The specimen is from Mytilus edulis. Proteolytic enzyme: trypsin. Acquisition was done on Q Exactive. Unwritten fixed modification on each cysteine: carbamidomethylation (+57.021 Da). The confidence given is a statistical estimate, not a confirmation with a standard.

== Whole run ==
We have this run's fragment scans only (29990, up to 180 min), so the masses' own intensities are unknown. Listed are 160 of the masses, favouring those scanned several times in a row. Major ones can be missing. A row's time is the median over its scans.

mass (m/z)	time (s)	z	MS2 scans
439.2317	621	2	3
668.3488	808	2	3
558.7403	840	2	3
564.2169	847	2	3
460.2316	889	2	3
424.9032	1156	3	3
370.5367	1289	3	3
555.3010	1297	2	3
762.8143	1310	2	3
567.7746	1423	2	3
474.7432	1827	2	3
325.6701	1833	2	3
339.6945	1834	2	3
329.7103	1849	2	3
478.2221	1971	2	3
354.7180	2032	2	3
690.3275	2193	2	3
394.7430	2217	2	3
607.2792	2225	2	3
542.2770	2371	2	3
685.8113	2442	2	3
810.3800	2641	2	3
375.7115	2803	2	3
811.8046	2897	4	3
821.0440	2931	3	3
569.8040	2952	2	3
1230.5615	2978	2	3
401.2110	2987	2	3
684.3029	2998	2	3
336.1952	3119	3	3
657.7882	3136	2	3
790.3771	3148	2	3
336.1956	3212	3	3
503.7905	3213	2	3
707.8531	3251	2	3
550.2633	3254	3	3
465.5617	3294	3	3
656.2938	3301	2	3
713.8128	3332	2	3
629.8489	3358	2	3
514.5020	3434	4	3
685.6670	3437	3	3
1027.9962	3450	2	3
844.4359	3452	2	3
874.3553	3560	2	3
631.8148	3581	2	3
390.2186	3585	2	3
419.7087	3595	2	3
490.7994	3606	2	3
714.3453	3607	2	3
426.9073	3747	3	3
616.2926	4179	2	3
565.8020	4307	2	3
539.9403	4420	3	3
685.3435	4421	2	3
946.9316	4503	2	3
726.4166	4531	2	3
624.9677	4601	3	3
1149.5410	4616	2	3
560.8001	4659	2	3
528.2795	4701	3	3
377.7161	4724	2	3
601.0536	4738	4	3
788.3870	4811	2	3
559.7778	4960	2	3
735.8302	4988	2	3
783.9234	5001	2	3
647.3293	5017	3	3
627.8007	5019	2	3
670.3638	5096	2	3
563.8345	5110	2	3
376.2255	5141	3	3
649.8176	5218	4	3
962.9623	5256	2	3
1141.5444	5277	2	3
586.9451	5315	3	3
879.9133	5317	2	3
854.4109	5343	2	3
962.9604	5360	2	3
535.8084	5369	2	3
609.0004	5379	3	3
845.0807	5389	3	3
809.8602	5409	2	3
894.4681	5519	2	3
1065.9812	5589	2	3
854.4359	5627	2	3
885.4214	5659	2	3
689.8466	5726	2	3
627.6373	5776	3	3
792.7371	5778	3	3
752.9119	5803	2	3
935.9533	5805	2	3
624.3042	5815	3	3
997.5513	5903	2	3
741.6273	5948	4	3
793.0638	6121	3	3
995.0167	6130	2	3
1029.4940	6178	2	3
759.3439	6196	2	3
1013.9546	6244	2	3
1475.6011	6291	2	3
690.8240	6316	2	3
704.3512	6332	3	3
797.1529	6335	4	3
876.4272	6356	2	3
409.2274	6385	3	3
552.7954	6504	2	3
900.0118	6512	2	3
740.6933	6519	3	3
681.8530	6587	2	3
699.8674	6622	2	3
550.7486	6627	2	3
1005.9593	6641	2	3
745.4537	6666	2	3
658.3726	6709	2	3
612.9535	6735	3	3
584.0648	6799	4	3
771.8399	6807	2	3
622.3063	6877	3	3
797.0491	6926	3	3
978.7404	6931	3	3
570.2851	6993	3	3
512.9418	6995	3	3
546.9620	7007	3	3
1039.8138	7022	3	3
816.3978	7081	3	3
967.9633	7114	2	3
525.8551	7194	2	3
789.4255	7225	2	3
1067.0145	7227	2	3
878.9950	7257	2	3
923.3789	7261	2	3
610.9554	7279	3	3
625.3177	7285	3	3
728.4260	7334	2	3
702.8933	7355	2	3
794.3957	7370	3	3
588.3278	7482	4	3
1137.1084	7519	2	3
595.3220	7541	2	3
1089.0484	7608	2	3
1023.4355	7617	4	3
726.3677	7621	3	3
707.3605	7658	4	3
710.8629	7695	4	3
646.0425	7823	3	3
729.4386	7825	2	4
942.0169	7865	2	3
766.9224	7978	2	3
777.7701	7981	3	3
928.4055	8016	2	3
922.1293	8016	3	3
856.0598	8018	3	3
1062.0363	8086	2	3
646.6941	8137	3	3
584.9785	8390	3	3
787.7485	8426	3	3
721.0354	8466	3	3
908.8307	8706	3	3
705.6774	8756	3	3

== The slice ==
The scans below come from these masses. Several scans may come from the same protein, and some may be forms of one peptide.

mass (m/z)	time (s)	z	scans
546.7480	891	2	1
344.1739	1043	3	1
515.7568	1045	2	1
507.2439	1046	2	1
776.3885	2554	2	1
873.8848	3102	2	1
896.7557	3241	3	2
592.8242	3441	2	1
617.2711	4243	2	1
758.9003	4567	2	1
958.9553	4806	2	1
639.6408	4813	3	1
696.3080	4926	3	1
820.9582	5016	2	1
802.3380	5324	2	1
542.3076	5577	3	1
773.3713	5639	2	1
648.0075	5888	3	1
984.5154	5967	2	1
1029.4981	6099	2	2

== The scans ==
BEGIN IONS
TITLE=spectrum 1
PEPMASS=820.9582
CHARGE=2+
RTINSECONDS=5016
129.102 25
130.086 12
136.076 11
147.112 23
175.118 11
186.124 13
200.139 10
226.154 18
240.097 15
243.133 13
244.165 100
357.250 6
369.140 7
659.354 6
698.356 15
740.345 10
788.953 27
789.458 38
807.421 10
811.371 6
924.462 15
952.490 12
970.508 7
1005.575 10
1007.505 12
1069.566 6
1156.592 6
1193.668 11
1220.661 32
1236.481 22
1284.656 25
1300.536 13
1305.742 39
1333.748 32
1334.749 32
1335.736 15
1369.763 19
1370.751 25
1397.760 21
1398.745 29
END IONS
Labelled peaks: 129.10 y1-H2O, 130.09 y1-NH3, 147.11 y1, 226.15 y2-H2O, 244.17 y2, 357.25 y3, 659.35 b5, 788.95 precursor-CH4SO++, 789.46 precursor-CH4SO++ 13C, 952.49 b8-H2O, 970.51 b8, 1005.58 b9-CH4SO, 1069.57 b9, 1156.59 b10, 1220.66 b11-CH4SO, 1284.66 b11, 1333.75 b12-CH4SO, 1334.75 b12-CH4SO 13C, 1397.76 b12
Candidates, best first:
  EM[+15.9949]LLRPDVVSQIPK | 0.98

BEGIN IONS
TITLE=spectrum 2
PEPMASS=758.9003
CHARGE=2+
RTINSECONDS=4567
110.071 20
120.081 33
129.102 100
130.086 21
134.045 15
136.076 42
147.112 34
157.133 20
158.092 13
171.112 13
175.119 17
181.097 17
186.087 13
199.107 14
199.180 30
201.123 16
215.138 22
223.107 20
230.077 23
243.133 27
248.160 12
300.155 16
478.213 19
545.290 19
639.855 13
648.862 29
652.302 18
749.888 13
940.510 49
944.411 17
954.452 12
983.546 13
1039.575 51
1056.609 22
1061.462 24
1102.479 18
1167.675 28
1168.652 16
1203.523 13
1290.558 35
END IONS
Labelled peaks: 134.05 y1, 157.13 a2, 300.16 b3, 478.21 y4, 639.86 b11-H2O++, 648.86 b11++, 749.89 precursor-H2O++, 940.51 b8, 1039.58 b9, 1167.68 b10
Candidates, best first:
  LADLIREEVKESD | 0.99

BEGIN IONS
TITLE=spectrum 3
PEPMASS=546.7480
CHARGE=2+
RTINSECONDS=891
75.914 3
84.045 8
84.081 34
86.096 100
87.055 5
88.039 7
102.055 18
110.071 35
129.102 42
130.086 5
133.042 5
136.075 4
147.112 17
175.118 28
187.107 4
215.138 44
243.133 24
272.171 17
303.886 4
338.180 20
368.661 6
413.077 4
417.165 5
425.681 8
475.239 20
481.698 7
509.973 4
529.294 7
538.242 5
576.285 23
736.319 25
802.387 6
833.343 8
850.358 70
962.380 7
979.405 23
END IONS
Labelled peaks: 84.05 imm(E-H2O), 86.10 imm(L/I), 87.06 imm(N), 102.06 imm(E), 110.07 imm(H), 133.04 imm(C(cam)), 136.08 imm(Y), 175.12 y1, 215.14 a2, 243.13 b2, 338.18 y2, 368.66 y5++, 417.17 y6-NH3++, 425.68 y6++, 475.24 y3, 576.29 y4, 736.32 y5, 850.36 y6, 962.38 y7-NH3, 979.41 y7
Candidates, best first:
  LENCTHYR | 0.99

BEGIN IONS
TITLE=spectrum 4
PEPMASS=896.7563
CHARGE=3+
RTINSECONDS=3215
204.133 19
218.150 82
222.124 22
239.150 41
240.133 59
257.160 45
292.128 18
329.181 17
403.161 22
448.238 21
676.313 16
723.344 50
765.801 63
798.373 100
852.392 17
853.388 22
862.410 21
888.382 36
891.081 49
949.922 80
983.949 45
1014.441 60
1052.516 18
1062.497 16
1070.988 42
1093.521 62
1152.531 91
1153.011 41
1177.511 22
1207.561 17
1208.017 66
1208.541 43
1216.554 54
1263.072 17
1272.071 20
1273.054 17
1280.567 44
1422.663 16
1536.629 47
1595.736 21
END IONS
Labelled peaks: 218.15 y2, 239.15 b2-H2O, 240.13 b2-NH3, 257.16 b2, 292.13 internal-QY, 329.18 y3-H2O, 448.24 y4, 723.34 y7, 798.37 y14++, 852.39 y8, 853.39 b14-H2O++, 891.08 precursor-NH3+++, 949.92 y17++, 1014.44 y18++, 1052.52 y10, 1070.99 y19++, 1093.52 b9, 1152.53 y20++, 1207.56 y21-H2O++, 1208.02 y21-NH3++, 1216.55 y21++, 1263.07 b22-NH3++, 1272.07 y22-NH3++, 1280.57 y22++, 1595.74 y14
Candidates, best first:
  KQQYLESTDEREESIESTSTEAK | 0.99

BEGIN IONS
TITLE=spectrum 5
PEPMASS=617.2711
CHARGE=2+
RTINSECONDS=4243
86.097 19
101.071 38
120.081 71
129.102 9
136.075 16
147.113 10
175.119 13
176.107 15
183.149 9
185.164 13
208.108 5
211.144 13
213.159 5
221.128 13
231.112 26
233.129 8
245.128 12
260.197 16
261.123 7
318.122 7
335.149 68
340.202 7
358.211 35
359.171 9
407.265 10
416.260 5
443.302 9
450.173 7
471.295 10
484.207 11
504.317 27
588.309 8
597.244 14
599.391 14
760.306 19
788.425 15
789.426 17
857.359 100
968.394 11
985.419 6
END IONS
Labelled peaks: 101.07 imm(Q), 120.08 imm(F), 136.08 imm(Y), 175.12 y1, 221.13 a2, 231.11 b2-H2O, 233.13 internal-PY-CO, 261.12 internal-PY, 318.12 y2-NH3, 335.15 y2, 359.17 b3-H2O, 450.17 y3, 484.21 y7-H2O++, 597.24 y4, 760.31 y5, 857.36 y6, 968.39 y7-NH3, 985.42 y7
Candidates, best first:
  FTQPYFDCR | 0.99

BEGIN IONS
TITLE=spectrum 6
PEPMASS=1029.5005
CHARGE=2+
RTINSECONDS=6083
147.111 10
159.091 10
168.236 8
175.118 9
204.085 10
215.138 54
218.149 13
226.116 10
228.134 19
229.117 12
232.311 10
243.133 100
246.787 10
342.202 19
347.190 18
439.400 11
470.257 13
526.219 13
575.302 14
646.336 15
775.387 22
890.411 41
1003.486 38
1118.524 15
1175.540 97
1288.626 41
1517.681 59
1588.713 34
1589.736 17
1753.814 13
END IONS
Labelled peaks: 147.11 y1, 215.14 a2, 218.15 y2, 228.13 internal-VQ, 229.12 internal-EV, 243.13 b2, 342.20 b3, 347.19 y3, 470.26 b4, 575.30 y5, 646.34 y6, 775.39 y7, 890.41 y8, 1003.49 y9, 1118.52 y10, 1175.54 y11, 1288.63 y12, 1517.68 y14, 1588.71 y15
Candidates, best first:
  IEVQANDLGDLDEADIEAK | 0.99

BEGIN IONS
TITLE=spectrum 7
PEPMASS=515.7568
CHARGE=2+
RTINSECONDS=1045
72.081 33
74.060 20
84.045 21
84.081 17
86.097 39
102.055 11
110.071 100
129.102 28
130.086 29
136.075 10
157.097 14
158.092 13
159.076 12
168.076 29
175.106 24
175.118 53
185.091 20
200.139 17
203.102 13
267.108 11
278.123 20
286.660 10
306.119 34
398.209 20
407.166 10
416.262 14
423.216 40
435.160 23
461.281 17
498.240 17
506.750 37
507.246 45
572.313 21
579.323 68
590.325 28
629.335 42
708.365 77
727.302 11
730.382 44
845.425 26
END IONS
Labelled peaks: 84.05 imm(E-H2O), 86.10 imm(L/I), 102.06 imm(E), 110.07 imm(H), 136.08 imm(Y), 158.09 a2, 168.08 b2-H2O, 175.12 y1, 267.11 internal-HE, 306.12 b3-NH3, 416.26 y3, 423.22 y6++, 435.16 b4-NH3, 506.75 precursor-H2O++, 507.25 precursor-NH3++, 579.32 y4, 708.37 y5, 845.43 y6
Candidates, best first:
  QGHEYQIR | 0.99

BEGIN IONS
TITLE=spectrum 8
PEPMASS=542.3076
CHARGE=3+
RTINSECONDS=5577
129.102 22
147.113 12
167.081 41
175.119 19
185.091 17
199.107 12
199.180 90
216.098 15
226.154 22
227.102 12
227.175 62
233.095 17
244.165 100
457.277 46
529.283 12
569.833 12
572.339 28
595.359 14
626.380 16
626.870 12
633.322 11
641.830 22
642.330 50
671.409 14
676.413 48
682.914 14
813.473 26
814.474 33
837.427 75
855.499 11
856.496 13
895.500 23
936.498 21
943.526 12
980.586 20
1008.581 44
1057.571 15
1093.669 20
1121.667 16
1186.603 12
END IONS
Labelled peaks: 129.10 y1-H2O, 147.11 y1, 226.15 y2-H2O, 233.10 a2, 244.17 y2, 569.83 y10++, 572.34 y5, 626.38 y11++, 671.41 y6, 682.91 y12++, 837.43 b7-H2O, 936.50 b8-H2O
Candidates, best first:
  EMLLRPDVVSQIPK | 0.99

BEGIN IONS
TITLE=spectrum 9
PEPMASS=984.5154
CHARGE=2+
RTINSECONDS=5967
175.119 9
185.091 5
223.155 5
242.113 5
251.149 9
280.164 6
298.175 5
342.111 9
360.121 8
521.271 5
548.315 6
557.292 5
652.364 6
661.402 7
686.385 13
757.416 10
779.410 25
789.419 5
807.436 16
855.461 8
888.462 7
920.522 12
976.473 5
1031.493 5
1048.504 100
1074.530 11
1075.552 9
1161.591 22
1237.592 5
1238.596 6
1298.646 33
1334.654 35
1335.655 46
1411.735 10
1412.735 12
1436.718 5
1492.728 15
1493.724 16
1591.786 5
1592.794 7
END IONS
Labelled peaks: 175.12 y1, 185.09 internal-PS, 223.16 internal-LH-CO, 242.11 b3-H2O, 251.15 internal-LH, 280.16 internal-PSL-H2O, 298.18 internal-PSL, 557.29 b6, 652.36 b7-H2O, 661.40 internal-PSLLHL, 779.41 y7, 789.42 b8-H2O, 807.44 b8, 888.46 b18-H2O++, 920.52 b9, 1048.50 y10, 1161.59 y11, 1298.65 y12, 1411.74 y13, 1412.74 y13 13C
Candidates, best first:
  TSAPSLLHLPGDVAYGVDR | 0.90

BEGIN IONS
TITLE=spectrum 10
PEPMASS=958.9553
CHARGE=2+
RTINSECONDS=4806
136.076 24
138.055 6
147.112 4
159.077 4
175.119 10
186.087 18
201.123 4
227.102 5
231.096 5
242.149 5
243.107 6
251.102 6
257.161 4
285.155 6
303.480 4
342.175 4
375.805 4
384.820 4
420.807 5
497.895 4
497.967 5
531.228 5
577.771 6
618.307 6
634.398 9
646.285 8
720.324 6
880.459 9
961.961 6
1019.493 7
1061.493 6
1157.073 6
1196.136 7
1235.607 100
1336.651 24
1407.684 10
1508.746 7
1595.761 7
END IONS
Labelled peaks: 136.08 imm(Y), 159.08 b2, 175.12 y1, 227.10 internal-PE, 251.10 internal-SY, 618.31 y10++, 634.40 y5, 880.46 y7, 1235.61 y10, 1336.65 y11, 1407.68 y12, 1508.75 y13, 1595.76 y14
Candidates, best first:
  ASYSTATPEEMDLAFKR | 0.99

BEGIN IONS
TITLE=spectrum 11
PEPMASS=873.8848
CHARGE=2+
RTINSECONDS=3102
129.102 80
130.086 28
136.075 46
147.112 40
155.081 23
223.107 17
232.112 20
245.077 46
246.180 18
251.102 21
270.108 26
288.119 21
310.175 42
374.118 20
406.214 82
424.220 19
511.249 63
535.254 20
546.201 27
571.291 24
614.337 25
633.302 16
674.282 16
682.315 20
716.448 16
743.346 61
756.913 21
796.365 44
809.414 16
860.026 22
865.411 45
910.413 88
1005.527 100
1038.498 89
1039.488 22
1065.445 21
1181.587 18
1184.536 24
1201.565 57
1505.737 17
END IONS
Labelled peaks: 129.10 y1-H2O, 130.09 y1-NH3, 136.08 imm(Y), 147.11 y1, 155.08 b2-H2O, 245.08 internal-DE, 246.18 y2, 270.11 b3-H2O, 288.12 b3, 374.12 internal-DEE, 406.21 y3, 511.25 y8-NH3++, 535.25 y4, 546.20 b5, 682.32 y5, 796.37 y6, 910.41 y7, 1038.50 y8, 1065.45 b9, 1184.54 y9-NH3, 1201.57 y9
Candidates, best first:
  ATDEEYKNNFECVK | 0.99

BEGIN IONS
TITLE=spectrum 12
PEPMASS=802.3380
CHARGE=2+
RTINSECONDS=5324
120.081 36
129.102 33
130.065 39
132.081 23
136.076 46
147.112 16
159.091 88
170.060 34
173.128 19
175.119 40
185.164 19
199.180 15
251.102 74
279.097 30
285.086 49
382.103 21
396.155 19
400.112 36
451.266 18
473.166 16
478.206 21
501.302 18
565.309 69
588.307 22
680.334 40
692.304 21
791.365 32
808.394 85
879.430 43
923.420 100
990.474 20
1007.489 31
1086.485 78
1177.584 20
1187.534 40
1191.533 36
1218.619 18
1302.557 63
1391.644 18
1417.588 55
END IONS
Labelled peaks: 136.08 imm(Y), 159.09 imm(W), 175.12 y1, 251.10 internal-YD-CO, 279.10 internal-YD, 451.27 y3, 565.31 y4, 680.33 y5, 791.37 y6-NH3, 808.39 y6, 923.42 y7, 1086.49 y8, 1187.53 y9, 1302.56 y10, 1417.59 y11
Candidates, best first:
  WDDTYDQDNYLR | 0.99
Looks chimeric with: LVSIGAEEIVDGNCK, 2+, precursor 802.41. Ions: 147.11 y1, 478.21 y4, 692.30 y6, 1191.53 y11, 1391.64 y13

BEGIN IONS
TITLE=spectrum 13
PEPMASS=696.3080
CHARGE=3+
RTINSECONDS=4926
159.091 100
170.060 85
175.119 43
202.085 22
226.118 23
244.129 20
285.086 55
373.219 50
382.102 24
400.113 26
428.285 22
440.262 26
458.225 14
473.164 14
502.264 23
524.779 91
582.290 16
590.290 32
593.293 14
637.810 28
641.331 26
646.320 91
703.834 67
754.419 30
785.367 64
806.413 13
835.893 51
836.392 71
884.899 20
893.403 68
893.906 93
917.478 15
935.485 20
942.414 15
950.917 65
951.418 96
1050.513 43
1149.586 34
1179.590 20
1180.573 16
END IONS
Labelled peaks: 159.09 imm(W), 175.12 y1, 373.22 y3, 473.16 internal-DQDN, 502.26 y4, 524.78 y8++, 582.29 y9++, 637.81 y10-NH3++, 641.33 y5-NH3, 646.32 y10++, 703.83 y11++, 754.42 y6-NH3, 785.37 y12++, 835.89 y13++, 836.39 y13++ 13C, 893.40 y14++, 893.91 y14++ 13C, 917.48 y7-NH3, 950.92 y15++, 951.42 y15++ 13C
Candidates, best first:
  WDDTYDQDNYLREPTR | 0.99

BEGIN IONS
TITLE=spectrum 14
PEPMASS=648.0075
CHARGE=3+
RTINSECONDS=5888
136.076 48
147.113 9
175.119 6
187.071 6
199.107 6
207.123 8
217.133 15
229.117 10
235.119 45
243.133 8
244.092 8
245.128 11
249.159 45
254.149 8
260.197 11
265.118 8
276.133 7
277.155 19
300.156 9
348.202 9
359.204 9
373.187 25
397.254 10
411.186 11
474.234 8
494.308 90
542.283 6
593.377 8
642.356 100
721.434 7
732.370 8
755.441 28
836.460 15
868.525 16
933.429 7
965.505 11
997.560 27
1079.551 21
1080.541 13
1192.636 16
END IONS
Labelled peaks: 136.08 imm(Y), 147.11 y1, 199.11 internal-TP, 207.12 internal-PH-CO, 217.13 internal-PF-CO, 235.12 internal-PH, 244.09 internal-NE, 245.13 internal-PF, 249.16 a2, 260.20 y2, 265.12 internal-YT, 276.13 internal-FQ, 277.16 b2, 348.20 internal-PHI, 373.19 internal-PFQ, 397.25 y3, 474.23 internal-TPFQ, 494.31 y4, 593.38 y5, 721.43 y6, 732.37 b6-H2O, 836.46 y7, 965.51 y8, 1079.55 y9, 1192.64 y10
Candidates, best first:
  IYTPFQLNEDQVPHIK | 0.99

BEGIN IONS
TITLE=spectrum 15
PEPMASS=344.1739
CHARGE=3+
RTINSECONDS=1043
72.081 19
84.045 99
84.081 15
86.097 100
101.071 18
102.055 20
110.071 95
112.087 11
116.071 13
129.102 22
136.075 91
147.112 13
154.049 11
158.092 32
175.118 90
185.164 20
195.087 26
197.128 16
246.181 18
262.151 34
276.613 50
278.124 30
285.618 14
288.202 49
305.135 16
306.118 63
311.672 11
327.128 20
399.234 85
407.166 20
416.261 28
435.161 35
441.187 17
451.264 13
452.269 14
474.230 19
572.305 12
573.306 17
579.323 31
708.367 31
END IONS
The same neutral mass as scan 7, at another charge and at about the same time. The peaks in common include that scan's y1, y3, y4 and y5.
Labelled peaks: 84.05 imm(E-H2O), 86.10 imm(L/I), 101.07 a1, 102.06 imm(E), 110.07 imm(H), 112.09 imm(R-NH3), 136.08 imm(Y), 158.09 a2, 175.12 y1, 195.09 internal-GH, 288.20 y2, 305.14 b3-H2O, 306.12 b3-NH3, 399.23 y3-NH3, 416.26 y3, 435.16 b4-NH3, 579.32 y4, 708.37 y5
Candidates, best first:
  QGHEYQIR | 0.99

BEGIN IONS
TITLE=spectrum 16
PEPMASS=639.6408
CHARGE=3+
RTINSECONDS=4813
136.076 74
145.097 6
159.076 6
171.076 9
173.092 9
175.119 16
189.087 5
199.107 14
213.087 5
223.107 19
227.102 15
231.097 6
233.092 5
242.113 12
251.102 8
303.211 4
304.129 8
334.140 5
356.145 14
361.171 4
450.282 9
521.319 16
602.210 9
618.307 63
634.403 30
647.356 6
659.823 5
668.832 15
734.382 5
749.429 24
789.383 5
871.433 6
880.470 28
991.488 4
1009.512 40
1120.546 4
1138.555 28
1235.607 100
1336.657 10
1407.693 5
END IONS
Same neutral mass as scan 10, at another charge and at about the same time. Recurring here: that scan's b2, y1, y5, y7, y10, y10++, y11 and y12.
Labelled peaks: 136.08 imm(Y), 145.10 internal-TA-CO, 159.08 b2, 171.08 internal-ST-H2O, 173.09 internal-TA, 175.12 y1, 189.09 internal-ST, 199.11 internal-TP, 223.11 internal-SY-CO, 227.10 internal-PE, 233.09 internal-SY-H2O, 251.10 internal-SY, 303.21 y2, 304.13 b3-H2O, 356.15 internal-PEE, 361.17 internal-STAT, 450.28 y3, 521.32 y4, 602.21 internal-PEEMD, 618.31 y10++, 634.40 y5, 659.82 y11-H2O++, 668.83 y11++, 749.43 y6, 789.38 y14-H2O++, 880.47 y7, 1009.51 y8, 1120.55 y9-H2O, 1138.56 y9, 1235.61 y10, 1336.66 y11, 1407.69 y12
Candidates, best first:
  ASYSTATPEEMDLAFKR | 0.99

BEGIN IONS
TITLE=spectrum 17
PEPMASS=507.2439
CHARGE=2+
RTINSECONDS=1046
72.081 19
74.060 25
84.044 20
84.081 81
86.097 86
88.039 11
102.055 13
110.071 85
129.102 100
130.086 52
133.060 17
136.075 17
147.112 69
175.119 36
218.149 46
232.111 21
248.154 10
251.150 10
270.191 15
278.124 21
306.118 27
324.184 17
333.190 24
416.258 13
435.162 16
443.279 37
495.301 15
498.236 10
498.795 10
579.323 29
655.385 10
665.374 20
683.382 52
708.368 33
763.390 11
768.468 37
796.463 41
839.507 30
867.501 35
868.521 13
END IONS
Relative to scan 7, this peptide measures about 17.03 Da lighter. The peaks in common include that scan's y1, y3, y4 and y5.
Labelled peaks: 84.04 a1, 86.10 imm(L/I), 102.06 imm(E), 110.07 imm(H), 136.08 imm(Y), 175.12 y1, 278.12 a3, 306.12 b3, 416.26 y3, 435.16 b4, 498.24 precursor-H2O++, 579.32 y4, 708.37 y5
Candidates, best first:
  [-17.0265]-QGHEYQIR | 0.99
Looks chimeric with: RIPQSTLAK, 2+, precursor 507.31. Ions: 147.11 y1, 218.15 y2, 270.19 b2, 495.30 b4, 683.38 b6, 796.46 b7, 867.50 b8

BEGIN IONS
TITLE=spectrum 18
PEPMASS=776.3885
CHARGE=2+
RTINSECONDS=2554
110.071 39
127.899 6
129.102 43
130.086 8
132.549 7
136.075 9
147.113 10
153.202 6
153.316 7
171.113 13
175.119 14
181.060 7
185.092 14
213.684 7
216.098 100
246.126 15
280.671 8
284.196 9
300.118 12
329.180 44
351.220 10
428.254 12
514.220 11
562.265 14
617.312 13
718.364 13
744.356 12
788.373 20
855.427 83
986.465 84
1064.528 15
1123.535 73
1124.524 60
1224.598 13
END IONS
Labelled peaks: 110.07 imm(H), 175.12 y1, 216.10 b2, 329.18 b3, 428.25 b4, 562.27 y9++, 718.36 y6, 855.43 y7, 986.47 y8, 1123.54 y9
Candidates, best first:
  TNLVHMHNMALNR via the M+1 peak | 0.99

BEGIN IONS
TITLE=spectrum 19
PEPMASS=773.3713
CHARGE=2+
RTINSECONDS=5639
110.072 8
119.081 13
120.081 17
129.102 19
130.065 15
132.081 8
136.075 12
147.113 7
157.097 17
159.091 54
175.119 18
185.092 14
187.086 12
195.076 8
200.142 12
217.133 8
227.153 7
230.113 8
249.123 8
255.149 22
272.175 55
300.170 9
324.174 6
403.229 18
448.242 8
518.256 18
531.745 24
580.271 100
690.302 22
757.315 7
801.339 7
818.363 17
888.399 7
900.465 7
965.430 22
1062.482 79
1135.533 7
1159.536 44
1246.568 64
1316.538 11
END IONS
Labelled peaks: 120.08 imm(F), 157.10 internal-SP-CO, 159.09 imm(W), 175.12 y1, 185.09 internal-SP, 272.18 a2, 300.17 b2, 403.23 y3, 518.26 y4, 531.75 y9++, 580.27 y10++, 690.30 y6, 801.34 y7-NH3, 818.36 y7, 965.43 y8, 1062.48 y9, 1159.54 y10, 1246.57 y11
Candidates, best first:
  WISPPFQGDDVER | 0.99

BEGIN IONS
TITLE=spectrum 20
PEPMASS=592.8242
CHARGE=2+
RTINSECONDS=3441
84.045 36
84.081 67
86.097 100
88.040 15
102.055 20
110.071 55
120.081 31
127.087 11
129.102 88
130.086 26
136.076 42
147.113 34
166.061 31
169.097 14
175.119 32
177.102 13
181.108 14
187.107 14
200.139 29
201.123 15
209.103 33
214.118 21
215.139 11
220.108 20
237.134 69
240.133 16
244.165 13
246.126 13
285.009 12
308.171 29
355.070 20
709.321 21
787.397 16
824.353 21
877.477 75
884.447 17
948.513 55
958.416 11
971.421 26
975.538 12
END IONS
Labelled peaks: 84.05 imm(E-H2O), 86.10 imm(L/I), 102.06 imm(E), 110.07 imm(H), 136.08 imm(Y), 175.12 y1, 237.13 b2, 308.17 b3, 877.48 y7, 948.51 y8
Candidates, best first:
  VHAPYEVLTR | 0.90

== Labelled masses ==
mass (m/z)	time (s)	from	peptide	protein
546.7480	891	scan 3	LENCTHYR	Anoctamin (A0A8S3U3Q4)
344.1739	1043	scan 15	QGHEYQIR	GPR158/179 extracellular domain-containing protein (A0A8S3UBG0)
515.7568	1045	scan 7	QGHEYQIR	GPR158/179 extracellular domain-containing protein (A0A8S3UBG0)
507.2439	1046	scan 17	[-17.0265]-QGHEYQIR	GPR158/179 extracellular domain-containing protein (A0A8S3UBG0)
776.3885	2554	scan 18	TNLVHMHNMALNR via the M+1 peak	GPR158/179 extracellular domain-containing protein (A0A8S3UBG0)
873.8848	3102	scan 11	ATDEEYKNNFECVK	GPR158/179 extracellular domain-containing protein (A0A8S3UBG0)
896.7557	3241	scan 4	KQQYLESTDEREESIESTSTEAK	PEX11C (A0A8S3QC93)
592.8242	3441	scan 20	VHAPYEVLTR	Anoctamin (A0A8S3U3Q4)
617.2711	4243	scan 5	FTQPYFDCR	GPR158/179 extracellular domain-containing protein (A0A8S3UBG0)
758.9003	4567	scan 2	LADLIREEVKESD	Kynurenine/alpha-aminoadipate aminotransferase, mitochondrial (A0A8S3RZ12)
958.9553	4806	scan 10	ASYSTATPEEMDLAFKR	Kynurenine/alpha-aminoadipate aminotransferase, mitochondrial (A0A8S3RZ12)
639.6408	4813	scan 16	ASYSTATPEEMDLAFKR	Kynurenine/alpha-aminoadipate aminotransferase, mitochondrial (A0A8S3RZ12)
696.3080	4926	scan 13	WDDTYDQDNYLREPTR	GPR158/179 extracellular domain-containing protein (A0A8S3UBG0)
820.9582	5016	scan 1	EM[+15.9949]LLRPDVVSQIPK	GPR158/179 extracellular domain-containing protein (A0A8S3UBG0)
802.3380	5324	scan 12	WDDTYDQDNYLR	GPR158/179 extracellular domain-containing protein (A0A8S3UBG0)
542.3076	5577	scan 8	EMLLRPDVVSQIPK	GPR158/179 extracellular domain-containing protein (A0A8S3UBG0)
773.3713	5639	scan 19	WISPPFQGDDVER	GPR158/179 extracellular domain-containing protein (A0A8S3UBG0)
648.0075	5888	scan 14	IYTPFQLNEDQVPHIK	Anoctamin (A0A8S3U3Q4)
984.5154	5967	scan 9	TSAPSLLHLPGDVAYGVDR	GPR158/179 extracellular domain-containing protein (A0A8S3UBG0)
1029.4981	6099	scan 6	IEVQANDLGDLDEADIEAK	DSTN (A0A8S3RR89)

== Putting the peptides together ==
- Scans 1, 5, 7, 8, 9, 11, 12, 13, 15, 17, 18 and 19: 9 peptides of GPR158/179 extracellular domain-containing protein (MEDL_55765, A0A8S3UBG0). These scans cover residues 28-41, 55-67, 144-159, 248-256, 356-382, 511-529 and 784-791 of its 850 residues.
- Scans 2, 10 and 16: 2 peptides of Kynurenine/alpha-aminoadipate aminotransferase, mitochondrial (MEDL_25957, A0A8S3RZ12). These scans cover residues 399-428 of its 428 residues.
- Scans 3, 14 and 20: 3 peptides of Anoctamin (MEDL_52992, A0A8S3U3Q4). These scans cover residues 143-152, 186-201 and 445-452 of its 959 residues.